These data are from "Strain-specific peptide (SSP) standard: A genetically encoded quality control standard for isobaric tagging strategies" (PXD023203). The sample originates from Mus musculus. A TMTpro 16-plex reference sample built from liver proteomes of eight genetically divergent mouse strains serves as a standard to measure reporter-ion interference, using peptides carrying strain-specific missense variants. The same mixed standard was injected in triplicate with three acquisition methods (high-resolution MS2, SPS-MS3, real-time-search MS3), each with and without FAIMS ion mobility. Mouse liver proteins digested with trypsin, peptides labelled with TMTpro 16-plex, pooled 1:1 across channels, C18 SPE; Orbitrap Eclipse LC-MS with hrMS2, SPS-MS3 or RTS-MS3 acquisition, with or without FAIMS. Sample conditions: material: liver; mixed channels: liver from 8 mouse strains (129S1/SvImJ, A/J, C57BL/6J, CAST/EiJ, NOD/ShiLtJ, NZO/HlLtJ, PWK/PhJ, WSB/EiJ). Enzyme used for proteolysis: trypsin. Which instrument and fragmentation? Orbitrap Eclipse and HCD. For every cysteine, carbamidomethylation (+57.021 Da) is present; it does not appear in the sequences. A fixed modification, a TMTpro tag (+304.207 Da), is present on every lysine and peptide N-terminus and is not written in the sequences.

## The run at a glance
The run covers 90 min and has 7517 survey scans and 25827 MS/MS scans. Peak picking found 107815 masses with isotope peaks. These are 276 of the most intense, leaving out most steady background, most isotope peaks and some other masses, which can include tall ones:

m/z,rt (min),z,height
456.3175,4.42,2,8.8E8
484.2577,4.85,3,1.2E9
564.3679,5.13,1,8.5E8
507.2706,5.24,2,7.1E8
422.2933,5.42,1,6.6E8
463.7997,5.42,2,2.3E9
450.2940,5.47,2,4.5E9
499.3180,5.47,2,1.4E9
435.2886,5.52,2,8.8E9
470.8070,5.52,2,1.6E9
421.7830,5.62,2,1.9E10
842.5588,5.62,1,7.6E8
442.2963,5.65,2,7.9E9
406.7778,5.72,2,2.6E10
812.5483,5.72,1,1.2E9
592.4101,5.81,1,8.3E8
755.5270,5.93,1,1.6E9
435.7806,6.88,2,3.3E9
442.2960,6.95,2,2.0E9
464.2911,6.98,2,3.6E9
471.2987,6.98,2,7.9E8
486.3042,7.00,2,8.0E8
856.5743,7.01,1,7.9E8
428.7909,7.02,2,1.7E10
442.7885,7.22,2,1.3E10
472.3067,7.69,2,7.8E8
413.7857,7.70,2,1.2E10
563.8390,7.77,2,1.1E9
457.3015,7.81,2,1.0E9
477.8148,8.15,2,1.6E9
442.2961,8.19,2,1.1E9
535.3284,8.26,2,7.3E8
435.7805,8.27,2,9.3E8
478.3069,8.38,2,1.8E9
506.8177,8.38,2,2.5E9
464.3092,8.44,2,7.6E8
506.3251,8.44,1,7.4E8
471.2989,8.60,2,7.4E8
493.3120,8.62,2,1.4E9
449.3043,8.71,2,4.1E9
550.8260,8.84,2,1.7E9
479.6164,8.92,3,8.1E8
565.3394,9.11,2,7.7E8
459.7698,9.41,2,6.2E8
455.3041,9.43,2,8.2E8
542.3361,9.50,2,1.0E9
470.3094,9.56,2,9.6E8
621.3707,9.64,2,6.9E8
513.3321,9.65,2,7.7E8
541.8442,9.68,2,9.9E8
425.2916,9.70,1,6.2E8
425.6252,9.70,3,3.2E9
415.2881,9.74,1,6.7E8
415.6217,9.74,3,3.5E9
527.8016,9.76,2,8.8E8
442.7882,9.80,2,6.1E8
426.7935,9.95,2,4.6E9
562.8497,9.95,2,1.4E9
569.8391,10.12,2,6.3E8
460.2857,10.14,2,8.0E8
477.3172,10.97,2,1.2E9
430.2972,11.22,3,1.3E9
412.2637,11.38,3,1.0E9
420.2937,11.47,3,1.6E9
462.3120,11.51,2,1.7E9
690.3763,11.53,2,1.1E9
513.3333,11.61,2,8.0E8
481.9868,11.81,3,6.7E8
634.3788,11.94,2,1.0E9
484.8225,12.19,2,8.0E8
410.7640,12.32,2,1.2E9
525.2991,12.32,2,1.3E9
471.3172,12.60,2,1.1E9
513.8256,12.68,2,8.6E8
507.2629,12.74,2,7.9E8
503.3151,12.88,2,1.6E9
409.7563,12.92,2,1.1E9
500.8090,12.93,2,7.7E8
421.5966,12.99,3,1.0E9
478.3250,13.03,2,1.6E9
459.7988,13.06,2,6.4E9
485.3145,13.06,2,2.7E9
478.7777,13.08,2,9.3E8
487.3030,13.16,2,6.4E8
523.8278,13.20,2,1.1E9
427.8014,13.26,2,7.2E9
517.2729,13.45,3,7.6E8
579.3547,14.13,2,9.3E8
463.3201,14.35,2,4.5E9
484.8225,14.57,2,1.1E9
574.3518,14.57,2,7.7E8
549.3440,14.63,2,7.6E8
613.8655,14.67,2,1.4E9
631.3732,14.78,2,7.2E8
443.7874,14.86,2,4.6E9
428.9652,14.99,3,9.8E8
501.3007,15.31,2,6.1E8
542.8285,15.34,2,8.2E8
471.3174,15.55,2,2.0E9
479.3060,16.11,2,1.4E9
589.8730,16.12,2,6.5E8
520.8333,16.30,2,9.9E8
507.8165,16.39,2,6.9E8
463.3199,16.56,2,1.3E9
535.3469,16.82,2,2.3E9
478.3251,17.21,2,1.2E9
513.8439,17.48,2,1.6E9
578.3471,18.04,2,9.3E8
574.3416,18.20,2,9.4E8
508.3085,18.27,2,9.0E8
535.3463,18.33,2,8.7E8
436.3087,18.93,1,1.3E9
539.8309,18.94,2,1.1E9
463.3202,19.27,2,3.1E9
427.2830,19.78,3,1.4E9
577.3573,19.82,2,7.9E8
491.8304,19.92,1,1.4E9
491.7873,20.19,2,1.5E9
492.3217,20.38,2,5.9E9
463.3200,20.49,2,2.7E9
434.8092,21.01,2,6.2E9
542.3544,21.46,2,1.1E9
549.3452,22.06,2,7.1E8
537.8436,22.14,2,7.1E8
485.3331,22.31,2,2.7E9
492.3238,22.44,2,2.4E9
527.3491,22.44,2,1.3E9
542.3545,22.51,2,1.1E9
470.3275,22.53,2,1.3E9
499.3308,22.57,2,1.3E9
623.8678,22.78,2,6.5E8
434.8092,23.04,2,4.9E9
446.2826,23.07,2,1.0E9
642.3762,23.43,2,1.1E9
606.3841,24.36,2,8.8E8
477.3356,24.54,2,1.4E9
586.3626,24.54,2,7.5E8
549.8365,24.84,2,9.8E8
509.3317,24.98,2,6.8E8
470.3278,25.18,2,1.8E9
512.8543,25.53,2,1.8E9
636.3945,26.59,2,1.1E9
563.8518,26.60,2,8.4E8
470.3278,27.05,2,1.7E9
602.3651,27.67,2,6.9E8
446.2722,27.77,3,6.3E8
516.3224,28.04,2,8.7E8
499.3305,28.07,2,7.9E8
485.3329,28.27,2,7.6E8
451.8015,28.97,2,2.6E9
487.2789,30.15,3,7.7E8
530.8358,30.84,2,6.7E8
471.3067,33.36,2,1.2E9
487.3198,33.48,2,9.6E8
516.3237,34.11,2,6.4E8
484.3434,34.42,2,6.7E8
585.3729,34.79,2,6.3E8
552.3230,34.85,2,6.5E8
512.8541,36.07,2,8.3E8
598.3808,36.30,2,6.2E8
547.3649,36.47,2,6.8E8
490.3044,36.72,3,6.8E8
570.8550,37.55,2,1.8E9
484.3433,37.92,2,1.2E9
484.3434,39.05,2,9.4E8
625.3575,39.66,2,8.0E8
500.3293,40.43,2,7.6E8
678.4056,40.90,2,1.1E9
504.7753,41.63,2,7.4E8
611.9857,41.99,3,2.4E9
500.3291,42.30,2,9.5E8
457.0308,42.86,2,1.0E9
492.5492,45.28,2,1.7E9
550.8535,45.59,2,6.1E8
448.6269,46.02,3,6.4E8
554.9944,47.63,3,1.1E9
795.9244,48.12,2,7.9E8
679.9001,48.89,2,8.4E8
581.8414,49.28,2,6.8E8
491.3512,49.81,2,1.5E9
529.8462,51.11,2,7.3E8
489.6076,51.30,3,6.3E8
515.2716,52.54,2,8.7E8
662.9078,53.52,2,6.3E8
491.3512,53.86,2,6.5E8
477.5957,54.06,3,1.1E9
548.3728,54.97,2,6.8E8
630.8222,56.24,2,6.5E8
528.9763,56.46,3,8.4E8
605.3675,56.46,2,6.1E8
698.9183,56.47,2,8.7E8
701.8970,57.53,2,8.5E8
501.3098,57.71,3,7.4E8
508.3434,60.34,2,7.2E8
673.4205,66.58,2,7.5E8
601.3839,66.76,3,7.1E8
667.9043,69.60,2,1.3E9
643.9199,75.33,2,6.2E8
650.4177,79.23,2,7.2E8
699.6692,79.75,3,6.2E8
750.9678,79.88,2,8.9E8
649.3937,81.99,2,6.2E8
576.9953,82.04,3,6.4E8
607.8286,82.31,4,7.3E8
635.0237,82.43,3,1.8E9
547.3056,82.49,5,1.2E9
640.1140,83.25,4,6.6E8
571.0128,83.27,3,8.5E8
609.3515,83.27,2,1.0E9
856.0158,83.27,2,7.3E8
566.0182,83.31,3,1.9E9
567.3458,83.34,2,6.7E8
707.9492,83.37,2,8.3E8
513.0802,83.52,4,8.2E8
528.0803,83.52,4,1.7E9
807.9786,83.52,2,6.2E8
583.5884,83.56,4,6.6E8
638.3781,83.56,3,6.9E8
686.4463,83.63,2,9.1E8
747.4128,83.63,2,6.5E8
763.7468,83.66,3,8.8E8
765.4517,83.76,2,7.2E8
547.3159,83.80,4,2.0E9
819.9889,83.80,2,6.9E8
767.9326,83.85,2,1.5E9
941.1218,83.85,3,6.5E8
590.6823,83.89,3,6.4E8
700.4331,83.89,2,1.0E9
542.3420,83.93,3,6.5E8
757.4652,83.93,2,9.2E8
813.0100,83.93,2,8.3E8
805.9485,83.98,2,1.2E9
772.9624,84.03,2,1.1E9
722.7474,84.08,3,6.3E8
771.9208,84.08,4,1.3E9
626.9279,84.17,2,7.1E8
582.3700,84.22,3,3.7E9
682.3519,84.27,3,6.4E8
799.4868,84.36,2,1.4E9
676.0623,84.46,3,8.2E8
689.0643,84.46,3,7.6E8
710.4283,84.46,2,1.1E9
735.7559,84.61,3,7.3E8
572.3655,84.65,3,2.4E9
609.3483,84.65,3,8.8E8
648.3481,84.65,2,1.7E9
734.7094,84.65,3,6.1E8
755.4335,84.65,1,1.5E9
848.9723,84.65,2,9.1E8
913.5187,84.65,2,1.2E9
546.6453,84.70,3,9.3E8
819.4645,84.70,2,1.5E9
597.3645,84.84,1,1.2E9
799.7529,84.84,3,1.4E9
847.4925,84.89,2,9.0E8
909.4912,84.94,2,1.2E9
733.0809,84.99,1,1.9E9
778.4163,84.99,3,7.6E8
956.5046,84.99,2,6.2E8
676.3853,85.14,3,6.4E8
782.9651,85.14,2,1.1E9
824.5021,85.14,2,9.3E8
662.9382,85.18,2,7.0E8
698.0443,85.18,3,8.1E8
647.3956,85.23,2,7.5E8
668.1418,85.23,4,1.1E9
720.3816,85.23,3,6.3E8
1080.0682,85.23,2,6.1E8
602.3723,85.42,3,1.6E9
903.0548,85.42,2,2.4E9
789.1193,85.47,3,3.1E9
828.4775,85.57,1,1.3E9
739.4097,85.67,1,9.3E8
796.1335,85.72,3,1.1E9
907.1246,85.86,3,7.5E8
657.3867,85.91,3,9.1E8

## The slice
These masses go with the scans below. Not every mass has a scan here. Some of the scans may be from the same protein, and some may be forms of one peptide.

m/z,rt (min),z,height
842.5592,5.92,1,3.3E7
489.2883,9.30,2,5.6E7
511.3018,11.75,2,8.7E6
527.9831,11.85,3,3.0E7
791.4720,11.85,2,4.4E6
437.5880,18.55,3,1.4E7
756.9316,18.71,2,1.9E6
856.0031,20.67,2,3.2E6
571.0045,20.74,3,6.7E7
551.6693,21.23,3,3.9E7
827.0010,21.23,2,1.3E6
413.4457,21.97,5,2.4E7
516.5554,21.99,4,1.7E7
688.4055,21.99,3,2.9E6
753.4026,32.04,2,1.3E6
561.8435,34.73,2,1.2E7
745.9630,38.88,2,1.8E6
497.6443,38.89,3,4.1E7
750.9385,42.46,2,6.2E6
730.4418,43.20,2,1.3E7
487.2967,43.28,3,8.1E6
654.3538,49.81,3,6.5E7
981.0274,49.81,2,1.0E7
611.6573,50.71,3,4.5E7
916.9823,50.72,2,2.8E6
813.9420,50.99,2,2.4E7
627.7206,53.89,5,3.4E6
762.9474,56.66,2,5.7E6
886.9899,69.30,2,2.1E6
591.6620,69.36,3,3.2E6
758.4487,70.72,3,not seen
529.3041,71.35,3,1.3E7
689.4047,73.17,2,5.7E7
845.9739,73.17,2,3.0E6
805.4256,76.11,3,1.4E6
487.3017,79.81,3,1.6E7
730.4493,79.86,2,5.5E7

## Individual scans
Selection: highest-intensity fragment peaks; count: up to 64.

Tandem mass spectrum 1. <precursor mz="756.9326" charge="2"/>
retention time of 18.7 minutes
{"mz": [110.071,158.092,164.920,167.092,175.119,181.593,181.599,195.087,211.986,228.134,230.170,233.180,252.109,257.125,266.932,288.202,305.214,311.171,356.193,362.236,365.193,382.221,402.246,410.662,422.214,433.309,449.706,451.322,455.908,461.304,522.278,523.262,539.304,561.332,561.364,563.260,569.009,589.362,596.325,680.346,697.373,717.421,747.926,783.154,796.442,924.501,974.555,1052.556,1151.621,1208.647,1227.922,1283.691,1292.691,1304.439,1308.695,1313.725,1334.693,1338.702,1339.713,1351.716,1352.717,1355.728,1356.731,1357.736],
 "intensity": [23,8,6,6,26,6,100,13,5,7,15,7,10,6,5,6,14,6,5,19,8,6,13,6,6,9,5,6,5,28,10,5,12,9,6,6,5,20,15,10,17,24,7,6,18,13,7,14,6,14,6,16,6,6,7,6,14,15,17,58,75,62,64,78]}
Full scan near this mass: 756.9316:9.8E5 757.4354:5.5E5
Explained peaks: 110.071 is imm(H) | 158.092 is y1-NH3 | 175.119 is y1 | 228.134 is int(GGL) | 252.109 is int(GHG) | 288.202 is y2 | 305.214 is whole tag | 356.193 is int(VQQ) | 362.236 is b1 | 365.193 is int(HGGL) | 402.246 is y4 | 433.309 is a2 | 461.304 is b2 | 522.278 is y5-NH3 | 539.304 is y5 | 561.364 is a3 | 589.362 is b3 | 596.325 is y6 | 680.346 is y7-NH3 | 697.373 is y7 | 717.421 is b4 | 747.926 is parent-H2O 2+ | 796.442 is y8 | 924.501 is y9 | 974.555 is b7 | 1052.556 is y10 | 1151.621 is y11
Assignment: GVQQVTGHGGLR
Posterior probability: 0.99
From: NADH dehydrogenase [ubiquinone] 1 alpha subcomplex subunit 12 (Ndufa12, Q7TMF3)

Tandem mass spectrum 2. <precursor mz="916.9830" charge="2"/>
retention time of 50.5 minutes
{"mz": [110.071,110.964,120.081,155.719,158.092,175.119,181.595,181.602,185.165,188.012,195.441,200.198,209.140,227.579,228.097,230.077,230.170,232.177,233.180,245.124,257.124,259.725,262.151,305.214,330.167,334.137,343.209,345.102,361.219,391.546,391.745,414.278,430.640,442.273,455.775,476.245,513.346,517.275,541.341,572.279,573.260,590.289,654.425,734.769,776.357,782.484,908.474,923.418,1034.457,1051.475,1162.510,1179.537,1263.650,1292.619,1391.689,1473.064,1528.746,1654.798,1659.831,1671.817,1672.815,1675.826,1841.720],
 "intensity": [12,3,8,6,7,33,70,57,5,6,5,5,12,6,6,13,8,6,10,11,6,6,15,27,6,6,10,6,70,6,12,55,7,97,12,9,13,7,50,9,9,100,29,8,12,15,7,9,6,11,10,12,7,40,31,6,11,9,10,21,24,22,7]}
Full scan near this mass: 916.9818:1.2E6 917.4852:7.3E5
Explained peaks: 110.071 is imm(H) | 120.081 is imm(F) | 158.092 is y1-NH3 | 175.119 is y1 | 230.077 is int(DN) | 245.124 is y2-NH3 | 257.124 is int(QQ) | 262.151 is y2 | 305.214 is whole tag | 334.137 is int(FAD) | 343.209 is y3-H2O | 345.102 is int(DND) | 361.219 is y3 | 414.278 is a1 | 442.273 is b1 | 476.245 is y4 | 513.346 is a2 | 517.275 is int(LQQF) | 541.341 is b2 | 572.279 is y5-H2O | 573.260 is y5-NH3 | 590.289 is y5 | 654.425 is b3 | 776.357 is y7 | 782.484 is b4 | 908.474 is parent-NH3 2+ | 923.418 is y8 | 1034.457 is y9-NH3 | 1051.475 is y9 | 1162.510 is y10-NH3 | 1179.537 is y10 | 1292.619 is y11 | 1391.689 is y12
Assignment: HVLQQFADNDVSR
Posterior probability: 0.99
From: Peroxisomal multifunctional enzyme type 2 (Hsd17b4, P51660)

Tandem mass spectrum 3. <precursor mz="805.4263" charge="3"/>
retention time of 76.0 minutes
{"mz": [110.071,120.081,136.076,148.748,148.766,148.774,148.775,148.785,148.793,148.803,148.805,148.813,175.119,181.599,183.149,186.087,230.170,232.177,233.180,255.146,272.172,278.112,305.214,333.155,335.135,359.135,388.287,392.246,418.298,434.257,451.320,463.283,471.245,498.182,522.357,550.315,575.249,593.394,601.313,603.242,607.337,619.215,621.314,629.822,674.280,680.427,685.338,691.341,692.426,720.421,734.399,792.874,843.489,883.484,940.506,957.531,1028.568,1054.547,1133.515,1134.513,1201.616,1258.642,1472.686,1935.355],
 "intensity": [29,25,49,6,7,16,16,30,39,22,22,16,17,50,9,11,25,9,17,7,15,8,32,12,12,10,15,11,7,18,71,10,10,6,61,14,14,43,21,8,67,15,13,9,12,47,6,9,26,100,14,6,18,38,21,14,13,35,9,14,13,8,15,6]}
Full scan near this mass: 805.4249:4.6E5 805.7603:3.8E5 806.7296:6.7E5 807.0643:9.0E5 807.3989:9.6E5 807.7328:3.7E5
Explained peaks: 120.081 is imm(F) | 136.076 is imm(Y) | 186.087 is int(GQ) | 278.112 is int(NY) | 305.214 is whole tag | 333.155 is int(FGQ) | 335.135 is int(YGN) | 392.246 is b1 | 451.320 is y1 | 463.283 is b2 | 522.357 is y2 | 550.315 is b3 | 593.394 is y3 | 607.337 is b4 | 680.427 is y4 | 692.426 is a5 | 720.421 is b5 | 843.489 is y5 | 883.484 is b6 | 940.506 is b7 | 957.531 is y6 | 1028.568 is y7 | 1054.547 is b8 | 1201.616 is b9 | 1258.642 is b10
Assignment: SASGIYGNFGQANYSAAK
Posterior probability: 0.99
From: Peroxisomal multifunctional enzyme type 2 (Hsd17b4, P51660)

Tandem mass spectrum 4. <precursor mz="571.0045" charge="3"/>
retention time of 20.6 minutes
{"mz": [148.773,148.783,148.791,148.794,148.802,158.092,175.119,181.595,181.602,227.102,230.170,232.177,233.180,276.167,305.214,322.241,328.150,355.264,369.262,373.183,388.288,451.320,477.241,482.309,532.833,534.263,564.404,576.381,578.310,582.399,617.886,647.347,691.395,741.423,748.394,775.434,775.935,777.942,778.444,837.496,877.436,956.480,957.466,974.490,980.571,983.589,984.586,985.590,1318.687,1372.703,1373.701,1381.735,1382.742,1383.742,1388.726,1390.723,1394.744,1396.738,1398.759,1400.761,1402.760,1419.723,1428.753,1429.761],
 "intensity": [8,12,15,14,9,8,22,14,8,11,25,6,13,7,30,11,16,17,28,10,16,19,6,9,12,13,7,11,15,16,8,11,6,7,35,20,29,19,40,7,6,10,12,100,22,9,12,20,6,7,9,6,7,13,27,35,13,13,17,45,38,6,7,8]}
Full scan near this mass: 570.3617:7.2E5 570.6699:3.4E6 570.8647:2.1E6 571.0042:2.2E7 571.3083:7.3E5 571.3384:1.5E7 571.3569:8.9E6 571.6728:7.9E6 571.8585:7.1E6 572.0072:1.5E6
Explained peaks: 158.092 is y1-NH3 | 175.119 is y1 | 276.167 is y2 | 305.214 is whole tag | 328.150 is int(PET) | 369.262 is b1 2+ | 373.183 is y3-NH3 | 477.241 is y4 | 482.309 is b3 2+ | 532.833 is b4 2+ | 534.263 is y5 | 617.886 is b6 2+ | 647.347 is y6 | 748.394 is y7 | 877.436 is y8 | 956.480 is y9-H2O | 957.466 is y9-NH3 | 974.490 is y9
Assignment: KPETLGSNTR
Posterior probability: 0.99
From: a variant or close relative of UDP-glucuronosyltransferase 2A3 (Ugt2a3, Q8BWQ1)

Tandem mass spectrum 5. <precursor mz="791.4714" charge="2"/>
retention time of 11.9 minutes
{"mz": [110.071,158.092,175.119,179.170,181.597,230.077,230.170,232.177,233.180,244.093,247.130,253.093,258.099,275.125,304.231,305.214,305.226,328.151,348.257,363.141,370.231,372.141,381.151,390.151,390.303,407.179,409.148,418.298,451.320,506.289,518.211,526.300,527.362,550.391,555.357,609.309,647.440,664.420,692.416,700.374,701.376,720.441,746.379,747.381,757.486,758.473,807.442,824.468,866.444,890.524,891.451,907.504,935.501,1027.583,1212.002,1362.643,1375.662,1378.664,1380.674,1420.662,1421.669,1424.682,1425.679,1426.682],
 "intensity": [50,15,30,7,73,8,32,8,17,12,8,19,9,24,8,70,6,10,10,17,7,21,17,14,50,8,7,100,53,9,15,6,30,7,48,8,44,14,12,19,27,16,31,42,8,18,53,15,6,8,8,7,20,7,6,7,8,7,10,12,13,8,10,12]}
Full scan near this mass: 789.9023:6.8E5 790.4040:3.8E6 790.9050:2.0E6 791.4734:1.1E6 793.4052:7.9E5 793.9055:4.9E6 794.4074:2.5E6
Explained peaks: 110.071 is imm(H) | 244.093 is int(DQ) | 247.130 is int(HH-CO) | 253.093 is int(HD) | 275.125 is int(HH) | 305.214 is whole tag | 381.151 is int(HDQ) | 390.151 is int(HHD) | 390.303 is a1 | 418.298 is b1 | 451.320 is y1 | 518.211 is int(HHDQ) | 527.362 is a2 | 550.391 is y2 | 555.357 is b2 | 647.440 is y3 | 664.420 is a3 | 692.416 is b3 | 757.486 is y4-H2O | 758.473 is y4-NH3 | 807.442 is b4 | 890.524 is y5 | 907.504 is a5 | 935.501 is b5 | 1027.583 is y6
Assignment: IHHDQPVK
Posterior probability: 0.99
From: UDP-glucuronosyltransferase 2A3 (Ugt2a3, Q8BWQ1) (or a close relative)

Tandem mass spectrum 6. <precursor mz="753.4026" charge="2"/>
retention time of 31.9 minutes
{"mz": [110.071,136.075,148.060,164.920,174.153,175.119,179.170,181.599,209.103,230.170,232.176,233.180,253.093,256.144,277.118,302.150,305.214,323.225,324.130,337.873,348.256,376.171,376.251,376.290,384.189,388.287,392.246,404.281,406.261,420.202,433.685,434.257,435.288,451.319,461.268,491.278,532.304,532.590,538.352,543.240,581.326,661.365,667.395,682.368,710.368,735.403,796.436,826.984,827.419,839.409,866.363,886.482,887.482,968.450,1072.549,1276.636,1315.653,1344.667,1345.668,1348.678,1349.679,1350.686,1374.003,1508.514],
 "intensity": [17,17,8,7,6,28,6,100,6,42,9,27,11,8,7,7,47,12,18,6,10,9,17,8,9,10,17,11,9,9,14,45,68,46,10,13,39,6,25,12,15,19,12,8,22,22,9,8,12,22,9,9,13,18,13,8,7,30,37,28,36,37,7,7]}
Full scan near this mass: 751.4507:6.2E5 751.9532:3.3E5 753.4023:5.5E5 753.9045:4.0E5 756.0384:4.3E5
Explained peaks: 305.214 is whole tag | 406.261 is a1 | 434.257 is b1 | 451.319 is y1 | 538.352 is y2 | 581.326 is b2 | 667.395 is y3 | 682.368 is a3 | 710.368 is b3 | 796.436 is y4 | 839.409 is b4 | 968.450 is b5 | 1072.549 is y6
Assignment: EFEEESK
Posterior probability: 0.99
From: Metastasis-associated protein MTA2 (Mta2, Q9R190)

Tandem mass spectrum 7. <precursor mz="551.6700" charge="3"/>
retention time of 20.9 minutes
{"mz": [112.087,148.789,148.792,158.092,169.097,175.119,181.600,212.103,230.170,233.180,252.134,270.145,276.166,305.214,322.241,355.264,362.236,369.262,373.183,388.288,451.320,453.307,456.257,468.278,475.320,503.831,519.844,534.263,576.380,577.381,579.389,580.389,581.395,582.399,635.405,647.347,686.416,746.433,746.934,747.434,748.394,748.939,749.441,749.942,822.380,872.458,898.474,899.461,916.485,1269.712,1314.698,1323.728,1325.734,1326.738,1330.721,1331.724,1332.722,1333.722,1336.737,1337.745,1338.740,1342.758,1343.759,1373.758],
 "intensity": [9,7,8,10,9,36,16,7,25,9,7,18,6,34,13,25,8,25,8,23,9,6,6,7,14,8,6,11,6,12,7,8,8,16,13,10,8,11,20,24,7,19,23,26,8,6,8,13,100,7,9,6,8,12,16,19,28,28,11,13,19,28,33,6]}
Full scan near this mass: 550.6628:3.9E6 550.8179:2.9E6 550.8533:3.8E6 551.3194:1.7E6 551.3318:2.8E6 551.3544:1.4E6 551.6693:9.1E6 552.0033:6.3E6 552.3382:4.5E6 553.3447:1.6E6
Explained peaks: 112.087 is imm(R-NH3) | 158.092 is y1-NH3 | 175.119 is y1 | 252.134 is int(PAT-H2O) | 270.145 is int(PAT) | 276.166 is y2 | 305.214 is whole tag | 369.262 is b1 2+ | 373.183 is y3-NH3 | 453.307 is b3 2+ | 503.831 is b4 2+ | 534.263 is y5 | 647.347 is y6 | 748.394 is y7 | 898.474 is y9-H2O | 899.461 is y9-NH3 | 916.485 is y9
Assignment: KPATLGSNTR
Posterior probability: 0.99
From: UDP-glucuronosyltransferase 2A3 (Ugt2a3, Q8BWQ1)

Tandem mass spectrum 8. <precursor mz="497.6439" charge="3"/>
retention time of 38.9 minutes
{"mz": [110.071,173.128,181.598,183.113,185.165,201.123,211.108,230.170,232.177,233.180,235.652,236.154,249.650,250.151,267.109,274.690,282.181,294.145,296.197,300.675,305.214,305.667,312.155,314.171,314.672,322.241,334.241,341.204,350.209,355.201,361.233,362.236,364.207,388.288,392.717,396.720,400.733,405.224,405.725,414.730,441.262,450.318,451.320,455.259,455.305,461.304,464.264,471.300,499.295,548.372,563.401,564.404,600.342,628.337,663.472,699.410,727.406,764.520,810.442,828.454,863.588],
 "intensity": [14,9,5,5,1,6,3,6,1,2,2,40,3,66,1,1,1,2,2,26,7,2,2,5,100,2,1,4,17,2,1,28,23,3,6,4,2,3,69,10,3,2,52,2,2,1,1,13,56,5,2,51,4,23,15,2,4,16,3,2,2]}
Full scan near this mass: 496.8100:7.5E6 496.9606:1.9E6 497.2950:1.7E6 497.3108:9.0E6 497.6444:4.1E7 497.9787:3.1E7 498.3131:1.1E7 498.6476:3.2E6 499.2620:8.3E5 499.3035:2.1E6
Explained peaks: 110.071 is imm(H) | 173.128 is int(VT-CO) | 183.113 is int(VT-H2O) | 201.123 is int(VT) | 250.151 is b2 2+ | 267.109 is int(HE) | 305.214 is whole tag | 305.667 is b3-H2O 2+ | 314.672 is b3 2+ | 334.241 is a1 | 355.201 is b4-H2O 2+ | 362.236 is b1 | 364.207 is b4 2+ | 405.725 is b5-H2O 2+ | 414.730 is b5 2+ | 451.320 is y1 | 455.259 is b6-H2O 2+ | 464.264 is b6 2+ | 471.300 is a2 | 499.295 is b2 | 564.404 is y2 | 600.342 is a3 | 628.337 is b3 | 663.472 is y3 | 699.410 is a4 | 727.406 is b4 | 764.520 is y4 | 810.442 is b5-H2O | 828.454 is b5 | 863.588 is y5
Assignment: GHEVTVLK
Posterior probability: 0.99
From: UDP-glucuronosyltransferase 2A3 (Ugt2a3, Q8BWQ1)

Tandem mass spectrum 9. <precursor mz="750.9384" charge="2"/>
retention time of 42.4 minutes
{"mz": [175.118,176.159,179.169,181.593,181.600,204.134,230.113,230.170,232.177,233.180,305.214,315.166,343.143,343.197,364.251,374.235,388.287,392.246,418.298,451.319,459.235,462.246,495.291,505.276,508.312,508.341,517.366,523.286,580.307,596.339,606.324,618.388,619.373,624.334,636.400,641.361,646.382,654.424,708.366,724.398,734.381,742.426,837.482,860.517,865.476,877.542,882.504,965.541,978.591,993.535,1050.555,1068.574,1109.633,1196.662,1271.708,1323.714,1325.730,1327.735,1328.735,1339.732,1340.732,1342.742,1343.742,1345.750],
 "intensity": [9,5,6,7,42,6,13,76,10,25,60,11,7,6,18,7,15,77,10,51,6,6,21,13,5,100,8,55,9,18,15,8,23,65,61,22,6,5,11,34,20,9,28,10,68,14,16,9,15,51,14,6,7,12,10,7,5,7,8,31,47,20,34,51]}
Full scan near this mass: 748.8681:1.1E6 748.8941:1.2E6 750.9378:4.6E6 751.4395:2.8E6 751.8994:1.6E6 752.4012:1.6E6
Explained peaks: 230.113 is int(TQ) | 305.214 is whole tag | 343.197 is int(TQL) | 364.251 is a1 | 392.246 is b1 | 451.319 is y1 | 495.291 is a2 | 505.276 is b2-H2O | 508.341 is y2 | 523.286 is b2 | 596.339 is a3 | 606.324 is b3-H2O | 618.388 is y3-H2O | 619.373 is y3-NH3 | 624.334 is b3 | 636.400 is y3 | 734.381 is b4-H2O | 742.426 is parent-NH3 2+ | 837.482 is a5 | 860.517 is y5-NH3 | 865.476 is b5 | 877.542 is y5 | 965.541 is a6 | 978.591 is y6 | 993.535 is b6 | 1050.555 is b7 | 1109.633 is y7
Assignment: SMTQLQGK
Posterior probability: 0.99
From: Hydroxyproline dehydrogenase (Prodh2, Q8VCZ9)

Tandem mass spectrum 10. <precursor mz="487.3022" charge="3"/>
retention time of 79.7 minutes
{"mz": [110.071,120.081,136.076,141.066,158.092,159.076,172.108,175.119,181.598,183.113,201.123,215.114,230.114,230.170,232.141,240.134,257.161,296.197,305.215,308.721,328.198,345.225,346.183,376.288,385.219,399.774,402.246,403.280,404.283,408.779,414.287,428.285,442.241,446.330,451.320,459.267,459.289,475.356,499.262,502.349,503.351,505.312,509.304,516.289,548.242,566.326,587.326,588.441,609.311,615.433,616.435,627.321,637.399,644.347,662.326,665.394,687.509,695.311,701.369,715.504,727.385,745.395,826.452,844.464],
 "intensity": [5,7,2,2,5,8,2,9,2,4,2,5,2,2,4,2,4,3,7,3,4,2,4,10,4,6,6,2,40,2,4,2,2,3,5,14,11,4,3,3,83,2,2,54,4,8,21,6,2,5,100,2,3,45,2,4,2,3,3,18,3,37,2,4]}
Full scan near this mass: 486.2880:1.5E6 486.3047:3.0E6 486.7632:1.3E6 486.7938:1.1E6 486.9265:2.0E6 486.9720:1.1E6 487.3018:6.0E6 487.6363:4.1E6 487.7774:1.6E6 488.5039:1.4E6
Explained peaks: 141.066 is int(TG-H2O) | 158.092 is y1-NH3 | 159.076 is int(TG) | 175.119 is y1 | 183.113 is int(VT-H2O) | 201.123 is int(VT) | 215.114 is y2-NH3 | 230.114 is int(TGA) | 232.141 is y2 | 305.215 is whole tag | 328.198 is y3-NH3 | 345.225 is y3 | 376.288 is a1 | 385.219 is y4-NH3 | 402.246 is y4 | 404.283 is b1 | 442.241 is y5-NH3 | 459.267 is y5 | 475.356 is a2 | 499.262 is y6-NH3 | 503.351 is b2 | 516.289 is y6 | 587.326 is y7 | 588.441 is a3 | 616.435 is b3 | 627.321 is y8-NH3 | 644.347 is y8 | 687.509 is a4 | 715.504 is b4 | 727.385 is y9-H2O | 745.395 is y9 | 826.452 is y10-H2O | 844.464 is y10
Assignment: VVLVTGAGGGLGR
Posterior probability: 0.99
From: Peroxisomal multifunctional enzyme type 2 (Hsd17b4, P51660)

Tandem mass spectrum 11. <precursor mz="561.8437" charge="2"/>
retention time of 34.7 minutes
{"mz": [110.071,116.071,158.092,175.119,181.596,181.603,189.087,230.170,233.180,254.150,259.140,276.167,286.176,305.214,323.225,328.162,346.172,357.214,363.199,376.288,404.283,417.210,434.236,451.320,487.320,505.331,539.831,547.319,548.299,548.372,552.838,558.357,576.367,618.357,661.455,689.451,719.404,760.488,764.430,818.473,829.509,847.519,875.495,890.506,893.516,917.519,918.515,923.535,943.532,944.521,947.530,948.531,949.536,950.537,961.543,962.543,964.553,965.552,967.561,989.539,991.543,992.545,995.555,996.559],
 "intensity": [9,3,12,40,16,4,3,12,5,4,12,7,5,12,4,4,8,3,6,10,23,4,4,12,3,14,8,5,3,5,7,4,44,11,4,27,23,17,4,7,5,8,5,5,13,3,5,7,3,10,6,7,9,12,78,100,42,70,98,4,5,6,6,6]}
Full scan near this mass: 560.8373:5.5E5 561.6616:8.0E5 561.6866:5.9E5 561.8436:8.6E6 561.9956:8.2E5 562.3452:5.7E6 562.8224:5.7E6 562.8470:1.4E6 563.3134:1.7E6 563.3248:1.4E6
Explained peaks: 158.092 is y1-NH3 | 175.119 is y1 | 259.140 is y2-NH3 | 276.167 is y2 | 286.176 is int(TAL) | 305.214 is whole tag | 346.172 is y3-NH3 | 357.214 is int(TALA) | 363.199 is y3 | 376.288 is a1 | 404.283 is b1 | 417.210 is y4-NH3 | 434.236 is y4 | 487.320 is b2-H2O | 505.331 is b2 | 547.319 is y5 | 548.372 is a3 | 552.838 is parent-H2O 2+ | 558.357 is b3-H2O | 576.367 is b3 | 618.357 is y6 | 661.455 is a4 | 689.451 is b4 | 719.404 is y7 | 760.488 is b5 | 829.509 is b6-H2O | 847.519 is b6
Assignment: VTALASTR
Posterior probability: 0.99
From: Hydroxyproline dehydrogenase (Prodh2, Q8VCZ9)

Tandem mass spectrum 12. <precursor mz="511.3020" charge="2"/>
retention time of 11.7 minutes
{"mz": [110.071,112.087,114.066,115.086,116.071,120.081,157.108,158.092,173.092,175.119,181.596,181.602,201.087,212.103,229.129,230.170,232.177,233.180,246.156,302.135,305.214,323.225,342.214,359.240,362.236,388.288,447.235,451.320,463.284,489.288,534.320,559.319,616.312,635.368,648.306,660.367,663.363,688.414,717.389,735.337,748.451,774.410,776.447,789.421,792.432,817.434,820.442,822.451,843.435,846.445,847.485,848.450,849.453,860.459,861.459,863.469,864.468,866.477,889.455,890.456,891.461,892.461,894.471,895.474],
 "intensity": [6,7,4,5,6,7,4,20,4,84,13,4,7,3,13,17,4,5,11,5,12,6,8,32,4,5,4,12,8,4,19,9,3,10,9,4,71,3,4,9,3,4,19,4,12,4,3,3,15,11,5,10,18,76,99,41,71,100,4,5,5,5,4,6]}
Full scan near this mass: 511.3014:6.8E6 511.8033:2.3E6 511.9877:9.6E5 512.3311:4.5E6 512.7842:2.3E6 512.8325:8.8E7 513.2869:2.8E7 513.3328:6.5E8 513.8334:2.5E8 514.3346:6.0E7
Explained peaks: 112.087 is imm(R-NH3) | 157.108 is y1-H2O | 158.092 is y1-NH3 | 175.119 is y1 | 229.129 is y2-NH3 | 246.156 is y2 | 302.135 is int(TAE) | 305.214 is whole tag | 342.214 is y3-NH3 | 359.240 is y3 | 362.236 is b1 | 463.284 is b2 | 534.320 is b3 | 559.319 is y5 | 635.368 is a4 | 660.367 is y6 | 663.363 is b4 | 748.451 is a5 | 776.447 is b5 | 847.485 is b6
Assignment: GTAELAR
Posterior probability: 0.99
From: Hydroxyproline dehydrogenase (Prodh2, Q8VCZ9) (or a close relative)

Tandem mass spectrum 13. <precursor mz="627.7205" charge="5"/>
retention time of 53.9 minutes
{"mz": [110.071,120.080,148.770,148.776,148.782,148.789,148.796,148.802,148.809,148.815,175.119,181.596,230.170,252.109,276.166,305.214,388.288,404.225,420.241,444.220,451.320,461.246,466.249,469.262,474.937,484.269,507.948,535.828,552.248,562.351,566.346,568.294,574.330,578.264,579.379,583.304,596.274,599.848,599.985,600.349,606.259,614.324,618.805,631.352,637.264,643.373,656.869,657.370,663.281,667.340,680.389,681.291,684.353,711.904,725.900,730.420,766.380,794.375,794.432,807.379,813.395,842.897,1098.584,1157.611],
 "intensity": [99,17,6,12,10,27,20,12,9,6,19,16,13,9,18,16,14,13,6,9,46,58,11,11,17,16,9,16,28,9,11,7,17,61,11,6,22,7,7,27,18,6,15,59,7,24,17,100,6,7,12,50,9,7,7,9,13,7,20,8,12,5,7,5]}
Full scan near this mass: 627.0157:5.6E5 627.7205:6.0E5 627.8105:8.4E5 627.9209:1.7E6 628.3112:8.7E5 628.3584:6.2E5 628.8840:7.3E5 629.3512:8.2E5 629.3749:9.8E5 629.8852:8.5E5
Explained peaks: 110.071 is imm(H) | 120.080 is imm(F) | 305.214 is whole tag | 451.320 is y1 | 466.249 is y5 2+ | 484.269 is b7 3+ | 507.948 is b8 3+ | 535.828 is b4 2+ | 566.346 is y2 | 568.294 is y7 2+ | 599.985 is b10 3+ | 600.349 is b5 2+ | 657.370 is b6 2+ | 667.340 is b12 3+ | 680.389 is y3 | 725.900 is b7 2+ | 794.432 is y4 | 807.379 is y11 2+ | 842.897 is y12 2+
Assignment: KFGEENHAFESDGFHNNDK
Posterior probability: 0.99
From: Bile salt export pump (Abcb11, Q9QY30)

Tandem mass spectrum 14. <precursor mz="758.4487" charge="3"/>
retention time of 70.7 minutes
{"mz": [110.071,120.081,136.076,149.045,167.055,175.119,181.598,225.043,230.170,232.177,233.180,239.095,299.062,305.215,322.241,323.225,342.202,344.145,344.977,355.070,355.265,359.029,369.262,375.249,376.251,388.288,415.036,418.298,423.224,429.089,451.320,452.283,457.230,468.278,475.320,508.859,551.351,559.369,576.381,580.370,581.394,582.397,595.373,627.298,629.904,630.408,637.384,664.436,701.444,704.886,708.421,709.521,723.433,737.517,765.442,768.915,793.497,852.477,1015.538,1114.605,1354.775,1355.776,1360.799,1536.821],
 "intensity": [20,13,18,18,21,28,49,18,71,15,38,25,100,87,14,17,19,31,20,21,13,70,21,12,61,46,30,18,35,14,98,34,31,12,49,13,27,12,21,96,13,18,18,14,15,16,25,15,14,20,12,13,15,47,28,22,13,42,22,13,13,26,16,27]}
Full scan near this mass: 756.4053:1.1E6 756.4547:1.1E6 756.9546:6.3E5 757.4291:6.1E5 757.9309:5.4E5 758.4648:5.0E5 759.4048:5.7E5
Explained peaks: 136.076 is imm(Y) | 305.215 is whole tag | 369.262 is b1 2+ | 423.224 is int(PPID) | 451.320 is y1 | 629.904 is b6 2+ | 630.408 is b6 2+ M+1 | 637.384 is y3 | 708.421 is y4 | 709.521 is a1 | 737.517 is b1 | 765.442 is y5 | 768.915 is y12 2+ | 852.477 is y6 | 1015.538 is y7 | 1114.605 is y8 | 1536.821 is y12
Assignment: KPPIDVYSGAGEK
Posterior probability: 0.99
From: Bile salt export pump (Abcb11, Q9QY30)

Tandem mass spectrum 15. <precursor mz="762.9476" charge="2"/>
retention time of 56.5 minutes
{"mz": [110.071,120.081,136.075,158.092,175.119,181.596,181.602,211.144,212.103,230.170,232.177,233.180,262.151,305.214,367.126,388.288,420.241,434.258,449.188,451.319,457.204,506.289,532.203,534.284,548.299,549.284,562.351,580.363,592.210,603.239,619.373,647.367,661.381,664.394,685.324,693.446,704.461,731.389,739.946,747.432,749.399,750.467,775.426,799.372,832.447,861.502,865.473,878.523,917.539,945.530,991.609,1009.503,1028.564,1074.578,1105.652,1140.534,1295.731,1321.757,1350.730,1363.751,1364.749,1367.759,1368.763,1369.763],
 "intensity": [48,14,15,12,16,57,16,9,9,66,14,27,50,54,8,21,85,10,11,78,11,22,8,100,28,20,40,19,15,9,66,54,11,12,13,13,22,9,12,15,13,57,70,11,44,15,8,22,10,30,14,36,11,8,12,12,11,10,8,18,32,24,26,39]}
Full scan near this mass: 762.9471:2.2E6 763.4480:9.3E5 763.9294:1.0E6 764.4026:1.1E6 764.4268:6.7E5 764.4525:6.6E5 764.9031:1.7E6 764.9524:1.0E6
Explained peaks: 305.214 is whole tag | 420.241 is b1 | 451.319 is y1 | 506.289 is a2 | 534.284 is b2 | 562.351 is y2-H2O | 580.363 is y2 | 619.373 is a3 | 647.367 is b3 | 693.446 is y3 | 832.447 is b5 | 861.502 is y5-NH3 | 878.523 is y5 | 917.539 is a6 | 945.530 is b6 | 991.609 is y6 | 1074.578 is b7 | 1105.652 is y7
Assignment: DNLNALEK
Posterior probability: 0.45

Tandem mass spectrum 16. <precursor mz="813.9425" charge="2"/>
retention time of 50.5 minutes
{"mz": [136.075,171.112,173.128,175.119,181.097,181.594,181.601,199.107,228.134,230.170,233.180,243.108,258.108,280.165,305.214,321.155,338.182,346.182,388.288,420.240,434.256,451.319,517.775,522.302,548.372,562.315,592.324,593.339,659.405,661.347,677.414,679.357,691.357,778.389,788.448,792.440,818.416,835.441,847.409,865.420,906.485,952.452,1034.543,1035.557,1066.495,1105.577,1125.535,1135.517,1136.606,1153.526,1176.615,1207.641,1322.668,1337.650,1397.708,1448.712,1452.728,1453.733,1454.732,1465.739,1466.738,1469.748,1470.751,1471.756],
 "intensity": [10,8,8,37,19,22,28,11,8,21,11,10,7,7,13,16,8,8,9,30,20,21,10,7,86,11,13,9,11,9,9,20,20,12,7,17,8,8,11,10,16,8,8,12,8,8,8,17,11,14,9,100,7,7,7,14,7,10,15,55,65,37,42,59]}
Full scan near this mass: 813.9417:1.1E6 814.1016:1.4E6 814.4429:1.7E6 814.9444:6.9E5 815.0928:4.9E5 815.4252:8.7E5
Explained peaks: 136.075 is imm(Y) | 175.119 is y1 | 305.214 is whole tag | 321.155 is y2-NH3 | 338.182 is y2 | 420.240 is b1 | 522.302 is y4 | 592.324 is b3 | 593.339 is y5 | 661.347 is b4-H2O | 679.357 is b4 | 792.440 is b5 | 818.416 is y7-NH3 | 835.441 is y7 | 906.485 is b6 | 1034.543 is b7 | 1035.557 is y9 | 1105.577 is b8 | 1136.606 is y10 | 1176.615 is b9 | 1207.641 is y11
Assignment: DATSLNQAALYR
Posterior probability: 0.99
From: Peroxisomal multifunctional enzyme type 2 (Hsd17b4, P51660)

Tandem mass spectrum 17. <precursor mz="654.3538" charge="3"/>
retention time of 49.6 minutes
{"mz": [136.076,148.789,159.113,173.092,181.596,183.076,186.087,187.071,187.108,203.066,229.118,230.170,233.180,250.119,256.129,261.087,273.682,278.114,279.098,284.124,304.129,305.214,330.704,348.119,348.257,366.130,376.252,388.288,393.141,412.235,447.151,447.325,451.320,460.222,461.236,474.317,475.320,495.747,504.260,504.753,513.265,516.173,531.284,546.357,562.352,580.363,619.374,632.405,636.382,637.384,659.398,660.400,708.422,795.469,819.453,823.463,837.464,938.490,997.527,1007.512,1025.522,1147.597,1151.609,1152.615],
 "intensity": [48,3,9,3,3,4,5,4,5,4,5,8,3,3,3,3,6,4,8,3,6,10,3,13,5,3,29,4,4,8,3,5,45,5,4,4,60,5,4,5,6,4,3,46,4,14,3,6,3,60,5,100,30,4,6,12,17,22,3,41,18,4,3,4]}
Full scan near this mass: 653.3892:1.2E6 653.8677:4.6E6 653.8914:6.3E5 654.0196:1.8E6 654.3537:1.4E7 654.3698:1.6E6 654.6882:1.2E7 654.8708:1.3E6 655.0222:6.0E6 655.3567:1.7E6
Explained peaks: 136.076 is imm(Y) | 159.113 is int(SV-CO) | 186.087 is int(AN) | 187.071 is int(GE) | 187.108 is int(SV) | 203.066 is int(DS) | 229.118 is int(VE) | 250.119 is int(NY-CO) | 278.114 is int(NY) | 279.098 is int(YD) | 305.214 is whole tag | 348.119 is int(YDS-H2O) | 348.257 is a1 | 366.130 is int(YDS) | 376.252 is b1 | 393.141 is int(NYD) | 447.325 is a2 | 451.320 is y1 | 475.320 is b2 | 546.357 is b3 | 562.352 is y2-H2O | 580.363 is y2 | 619.374 is y3-H2O | 632.405 is a4 | 637.384 is y3 | 660.400 is b4 | 708.422 is y4 | 795.469 is a5 | 819.453 is y5-H2O | 823.463 is b5 | 837.464 is y5 | 938.490 is b6 | 997.527 is a7 | 1007.512 is b7-H2O | 1025.522 is b7
Assignment: AVANYDSVEAGEK
Posterior probability: 0.99
From: Peroxisomal multifunctional enzyme type 2 (Hsd17b4, P51660)

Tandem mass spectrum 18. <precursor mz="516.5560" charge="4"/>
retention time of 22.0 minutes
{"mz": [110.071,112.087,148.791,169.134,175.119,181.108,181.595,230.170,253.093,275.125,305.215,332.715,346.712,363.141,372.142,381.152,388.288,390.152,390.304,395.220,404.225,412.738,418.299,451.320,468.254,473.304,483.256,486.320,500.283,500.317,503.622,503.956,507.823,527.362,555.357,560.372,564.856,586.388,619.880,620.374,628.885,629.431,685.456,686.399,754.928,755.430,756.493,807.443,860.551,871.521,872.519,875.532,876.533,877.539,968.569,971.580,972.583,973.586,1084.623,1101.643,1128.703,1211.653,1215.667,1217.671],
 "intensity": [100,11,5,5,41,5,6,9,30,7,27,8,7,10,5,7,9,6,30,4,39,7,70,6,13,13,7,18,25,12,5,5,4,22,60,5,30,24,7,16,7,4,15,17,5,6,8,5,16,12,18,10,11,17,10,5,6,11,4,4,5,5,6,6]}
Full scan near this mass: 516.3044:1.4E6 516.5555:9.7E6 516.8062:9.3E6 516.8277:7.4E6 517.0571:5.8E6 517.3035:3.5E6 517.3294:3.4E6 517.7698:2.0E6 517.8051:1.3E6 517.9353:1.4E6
Relative to scan 5, this peptide measures about 481.27 Da heavier. Shared peaks include that scan's b1, b2 and b4. Shifted by that mass: that scan's y3 to 1128.703 (y7 here).
Explained peaks: 110.071 is imm(H) | 112.087 is imm(R-NH3) | 175.119 is y1 | 253.093 is int(HD) | 275.125 is int(HH) | 305.215 is whole tag | 346.712 is b3 2+ | 381.152 is int(HDQ) | 390.152 is int(HHD) | 390.304 is a1 | 395.220 is b4-H2O 2+ | 404.225 is b4 2+ | 418.299 is b1 | 468.254 is b5 2+ | 483.256 is y4-NH3 | 500.283 is y4 | 503.622 is y10 3+ | 503.956 is y10 3+ M+1 | 527.362 is a2 | 555.357 is b2 | 564.856 is y7 2+ | 619.880 is y8-H2O 2+ | 620.374 is y8-NH3 2+ | 628.885 is y8 2+ | 629.431 is int(PVK) | 686.399 is y9 2+ | 754.928 is y10 2+ | 755.430 is y10 2+ M+1 | 807.443 is b4 | 1128.703 is y7
Assignment: IHHDQPVKPLDR
Posterior probability: 0.99
From: UDP-glucuronosyltransferase 2A3 (Ugt2a3, Q8BWQ1) (or a close relative)

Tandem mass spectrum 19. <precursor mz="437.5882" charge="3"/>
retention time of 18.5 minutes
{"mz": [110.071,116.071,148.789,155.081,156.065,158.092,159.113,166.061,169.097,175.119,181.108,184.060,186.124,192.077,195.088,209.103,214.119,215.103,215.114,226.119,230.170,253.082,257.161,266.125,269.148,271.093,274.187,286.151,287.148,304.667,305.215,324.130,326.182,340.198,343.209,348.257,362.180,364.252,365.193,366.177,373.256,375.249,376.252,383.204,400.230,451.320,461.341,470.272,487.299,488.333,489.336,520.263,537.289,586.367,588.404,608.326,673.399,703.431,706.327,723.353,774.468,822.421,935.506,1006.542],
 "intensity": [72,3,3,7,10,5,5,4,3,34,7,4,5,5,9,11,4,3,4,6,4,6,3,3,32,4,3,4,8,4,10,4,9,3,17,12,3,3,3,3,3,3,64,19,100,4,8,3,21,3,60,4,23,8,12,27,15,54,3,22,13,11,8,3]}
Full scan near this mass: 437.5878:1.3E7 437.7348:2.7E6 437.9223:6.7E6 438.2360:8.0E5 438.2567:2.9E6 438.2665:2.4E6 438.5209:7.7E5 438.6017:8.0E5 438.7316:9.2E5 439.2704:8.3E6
Explained peaks: 110.071 is imm(H) | 155.081 is int(GP) | 158.092 is y1-NH3 | 169.097 is int(PA) | 175.119 is y1 | 181.108 is int(AH-CO) | 195.088 is int(HG) | 209.103 is int(AH) | 215.103 is int(VD) | 226.119 is int(GPA) | 266.125 is int(AHG) | 269.148 is y5 2+ | 304.667 is y6 2+ | 305.215 is whole tag | 324.130 is int(DAH) | 326.182 is y3-NH3 | 343.209 is y3 | 348.257 is a1 | 362.180 is y7 2+ | 376.252 is b1 | 383.204 is y4-NH3 | 400.230 is y4 | 461.341 is a2 | 489.336 is b2 | 520.263 is y5-NH3 | 537.289 is y5 | 588.404 is b3 | 608.326 is y6 | 703.431 is b4 | 706.327 is y7-NH3 | 723.353 is y7 | 774.468 is b5 | 822.421 is y8 | 935.506 is y9
Assignment: ALVDAHGPAR
Posterior probability: 0.99
From: Hydroxyproline dehydrogenase (Prodh2, Q8VCZ9)

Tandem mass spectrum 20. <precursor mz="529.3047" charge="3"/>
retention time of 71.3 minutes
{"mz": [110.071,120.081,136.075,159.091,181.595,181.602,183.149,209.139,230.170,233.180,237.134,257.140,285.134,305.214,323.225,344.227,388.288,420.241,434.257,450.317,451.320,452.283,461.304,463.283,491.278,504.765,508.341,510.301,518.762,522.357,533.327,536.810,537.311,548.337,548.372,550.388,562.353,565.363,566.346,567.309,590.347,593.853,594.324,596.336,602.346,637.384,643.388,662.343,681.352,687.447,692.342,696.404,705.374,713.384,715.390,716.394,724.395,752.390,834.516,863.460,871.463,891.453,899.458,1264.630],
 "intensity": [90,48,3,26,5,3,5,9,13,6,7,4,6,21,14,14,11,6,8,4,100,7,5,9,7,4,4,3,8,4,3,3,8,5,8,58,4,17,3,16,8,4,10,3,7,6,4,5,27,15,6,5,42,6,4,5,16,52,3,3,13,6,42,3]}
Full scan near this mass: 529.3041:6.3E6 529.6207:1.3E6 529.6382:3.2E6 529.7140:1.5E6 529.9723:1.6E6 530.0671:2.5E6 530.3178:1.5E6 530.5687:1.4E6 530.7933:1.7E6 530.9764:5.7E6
Explained peaks: 110.071 is imm(H) | 120.081 is imm(F) | 209.139 is int(HV-CO) | 237.134 is int(HV) | 257.140 is int(FH-CO) | 285.134 is int(FH) | 305.214 is whole tag | 344.227 is y3 2+ | 451.320 is y1 | 452.283 is b1 | 510.301 is y7 2+ | 518.762 is b7 2+ | 550.388 is y2 | 567.309 is b2 | 596.336 is a3 | 681.352 is b4 | 687.447 is y3 | 724.395 is a5 | 752.390 is b5 | 834.516 is y4 | 871.463 is a6 | 899.458 is b6
Assignment: FDGGAFHVK
Posterior probability: 0.99
From: Hydroxyproline dehydrogenase (Prodh2, Q8VCZ9)

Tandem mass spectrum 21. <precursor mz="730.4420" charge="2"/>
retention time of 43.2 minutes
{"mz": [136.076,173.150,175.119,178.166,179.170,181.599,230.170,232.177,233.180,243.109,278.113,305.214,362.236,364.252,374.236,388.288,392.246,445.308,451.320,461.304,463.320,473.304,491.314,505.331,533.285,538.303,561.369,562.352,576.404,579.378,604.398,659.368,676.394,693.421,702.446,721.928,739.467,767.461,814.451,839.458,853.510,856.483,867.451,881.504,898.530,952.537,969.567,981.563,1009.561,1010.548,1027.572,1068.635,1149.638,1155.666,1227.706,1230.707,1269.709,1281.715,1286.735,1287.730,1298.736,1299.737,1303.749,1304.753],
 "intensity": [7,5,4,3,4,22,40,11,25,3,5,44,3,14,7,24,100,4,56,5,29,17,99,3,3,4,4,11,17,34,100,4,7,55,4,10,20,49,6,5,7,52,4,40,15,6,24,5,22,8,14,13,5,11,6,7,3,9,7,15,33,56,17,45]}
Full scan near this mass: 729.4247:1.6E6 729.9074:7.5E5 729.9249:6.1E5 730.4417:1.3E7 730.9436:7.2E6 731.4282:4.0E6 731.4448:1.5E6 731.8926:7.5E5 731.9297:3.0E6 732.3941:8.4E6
Explained peaks: 136.076 is imm(Y) | 243.109 is int(NQ) | 278.113 is int(YN) | 305.214 is whole tag | 364.252 is a1 | 392.246 is b1 | 451.320 is y1 | 463.320 is a2 | 473.304 is b2-H2O | 491.314 is b2 | 561.369 is y2-H2O | 562.352 is y2-NH3 | 576.404 is a3 | 579.378 is y2 | 604.398 is b3 | 676.394 is y3-NH3 | 693.421 is y3 | 721.928 is parent-NH3 2+ | 739.467 is a4 | 767.461 is b4 | 839.458 is y4-NH3 | 853.510 is a5 | 856.483 is y4 | 881.504 is b5 | 952.537 is y5-NH3 | 969.567 is y5 | 981.563 is a6 | 1009.561 is b6 | 1068.635 is y6
Assignment: SVLYNQK
Posterior probability: 0.99
From: UDP-glucuronosyltransferase 2A3 (Ugt2a3, Q8BWQ1)

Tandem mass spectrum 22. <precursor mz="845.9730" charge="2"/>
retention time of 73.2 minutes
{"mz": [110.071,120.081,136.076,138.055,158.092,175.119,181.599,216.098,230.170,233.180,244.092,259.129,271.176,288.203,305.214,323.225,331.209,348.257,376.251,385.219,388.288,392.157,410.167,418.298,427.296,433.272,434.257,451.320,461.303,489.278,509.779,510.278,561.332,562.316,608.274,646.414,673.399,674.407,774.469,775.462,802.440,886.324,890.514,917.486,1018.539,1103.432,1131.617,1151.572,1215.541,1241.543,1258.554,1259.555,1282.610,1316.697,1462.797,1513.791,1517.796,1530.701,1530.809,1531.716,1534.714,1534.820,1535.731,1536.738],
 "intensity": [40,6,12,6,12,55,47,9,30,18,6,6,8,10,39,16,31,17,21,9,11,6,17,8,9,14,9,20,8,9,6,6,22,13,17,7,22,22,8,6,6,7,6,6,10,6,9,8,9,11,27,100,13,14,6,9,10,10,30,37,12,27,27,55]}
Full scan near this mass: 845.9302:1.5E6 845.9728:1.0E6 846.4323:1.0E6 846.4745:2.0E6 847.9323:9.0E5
Explained peaks: 158.092 is y1-NH3 | 175.119 is y1 | 271.176 is y2-NH3 | 288.203 is y2 | 305.214 is whole tag | 348.257 is a1 | 376.251 is b1 | 385.219 is y3-NH3 | 433.272 is b2 | 489.278 is y4 | 561.332 is b3 | 673.399 is y6 | 775.462 is b5 | 802.440 is y7 | 1018.539 is b7
Assignment: AGQITNEALSNIR
Posterior probability: 0.99
From: Bile salt export pump (Abcb11, Q9QY30)

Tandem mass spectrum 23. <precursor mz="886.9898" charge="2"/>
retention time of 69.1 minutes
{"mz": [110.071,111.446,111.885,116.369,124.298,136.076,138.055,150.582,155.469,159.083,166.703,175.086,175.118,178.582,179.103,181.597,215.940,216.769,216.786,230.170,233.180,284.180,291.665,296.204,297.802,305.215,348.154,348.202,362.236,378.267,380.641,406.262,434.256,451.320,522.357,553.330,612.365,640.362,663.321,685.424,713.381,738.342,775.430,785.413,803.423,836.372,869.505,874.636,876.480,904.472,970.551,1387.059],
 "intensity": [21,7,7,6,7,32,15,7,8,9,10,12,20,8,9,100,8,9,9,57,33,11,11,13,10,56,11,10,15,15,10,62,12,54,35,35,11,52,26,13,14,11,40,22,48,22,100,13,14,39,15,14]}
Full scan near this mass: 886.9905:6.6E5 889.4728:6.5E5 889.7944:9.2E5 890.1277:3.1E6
Explained peaks: 136.076 is imm(Y) | 305.215 is whole tag | 348.154 is int(PSY) | 378.267 is a1 | 406.262 is b1 | 451.320 is y1 | 522.357 is y2 | 553.330 is b2 | 612.365 is a3 | 640.362 is b3 | 685.424 is y3 | 775.430 is a4 | 785.413 is b4-H2O | 803.423 is b4 | 869.505 is y5 | 876.480 is a5 | 904.472 is b5 | 970.551 is y6
Assignment: TFSYTPSYAK
Posterior probability: 0.99
From: Bile salt export pump (Abcb11, Q9QY30)

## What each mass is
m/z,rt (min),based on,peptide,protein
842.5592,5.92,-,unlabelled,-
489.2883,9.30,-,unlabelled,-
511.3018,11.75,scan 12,GTAELAR,Prodh2 (or a close relative)
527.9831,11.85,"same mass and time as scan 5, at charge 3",IHHDQPVK,Ugt2a3 (or a close relative)
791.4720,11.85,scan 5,IHHDQPVK,Ugt2a3 (or a close relative)
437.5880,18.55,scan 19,ALVDAHGPAR,Prodh2
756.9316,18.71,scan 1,GVQQVTGHGGLR,Ndufa12
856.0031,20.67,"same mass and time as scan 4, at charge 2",KPETLGSNTR,a variant or close relative of Ugt2a3
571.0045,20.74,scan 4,KPETLGSNTR,a variant or close relative of Ugt2a3
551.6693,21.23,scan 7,KPATLGSNTR,Ugt2a3
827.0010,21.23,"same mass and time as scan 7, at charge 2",KPATLGSNTR,Ugt2a3
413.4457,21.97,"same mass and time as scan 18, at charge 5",IHHDQPVKPLDR,Ugt2a3 (or a close relative)
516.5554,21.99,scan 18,IHHDQPVKPLDR,Ugt2a3 (or a close relative)
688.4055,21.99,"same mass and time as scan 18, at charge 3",IHHDQPVKPLDR,Ugt2a3 (or a close relative)
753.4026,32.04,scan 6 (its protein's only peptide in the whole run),EFEEESK,Mta2 (rests on one peptide)
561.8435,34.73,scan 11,VTALASTR,Prodh2
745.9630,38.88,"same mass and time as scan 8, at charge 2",GHEVTVLK,Ugt2a3
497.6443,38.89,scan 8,GHEVTVLK,Ugt2a3
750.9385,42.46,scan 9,SMTQLQGK,Prodh2
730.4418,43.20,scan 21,SVLYNQK,Ugt2a3
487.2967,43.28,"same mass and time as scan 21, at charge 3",SVLYNQK,Ugt2a3
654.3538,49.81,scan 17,AVANYDSVEAGEK,Hsd17b4
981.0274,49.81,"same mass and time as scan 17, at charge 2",AVANYDSVEAGEK,Hsd17b4
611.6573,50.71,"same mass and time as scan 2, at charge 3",HVLQQFADNDVSR,Hsd17b4
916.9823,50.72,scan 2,HVLQQFADNDVSR,Hsd17b4
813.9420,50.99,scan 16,DATSLNQAALYR,Hsd17b4
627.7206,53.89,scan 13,KFGEENHAFESDGFHNNDK,Abcb11
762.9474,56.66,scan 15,DNLNALEK (only a guess),-
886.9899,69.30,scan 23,TFSYTPSYAK,Abcb11
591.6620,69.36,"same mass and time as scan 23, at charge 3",TFSYTPSYAK,Abcb11
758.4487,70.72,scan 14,KPPIDVYSGAGEK,Abcb11
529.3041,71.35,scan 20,FDGGAFHVK,Prodh2
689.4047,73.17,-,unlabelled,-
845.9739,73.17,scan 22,AGQITNEALSNIR,Abcb11
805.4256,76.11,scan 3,SASGIYGNFGQANYSAAK,Hsd17b4
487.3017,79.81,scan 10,VVLVTGAGGGLGR,Hsd17b4
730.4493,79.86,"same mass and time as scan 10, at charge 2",VVLVTGAGGGLGR,Hsd17b4

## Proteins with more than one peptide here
- Scans 2, 3, 10, 16 and 17: 5 peptides of Peroxisomal multifunctional enzyme type 2 (Hsd17b4, P51660). These scans cover residues 11-23, 69-81, 151-168, 494-505 and 542-554 of its 735 residues.
- Scans 4, 5, 7, 8, 18 and 21: 6 peptides of UDP-glucuronosyltransferase 2A3 (Ugt2a3, Q8BWQ1) or of its close relatives.
- Scans 9, 11, 12, 19 and 20: 5 peptides of Hydroxyproline dehydrogenase (Prodh2, Q8VCZ9). These scans cover residues 24-39, 144-153, 161-168 and 313-320 of its 456 residues. 1 of the peptides could also come from a close relative.
- Scans 13, 14, 22 and 23: 4 peptides of Bile salt export pump (Abcb11, Q9QY30). These scans cover residues 12-30, 936-948, 1034-1043 and 1058-1070 of its 1321 residues.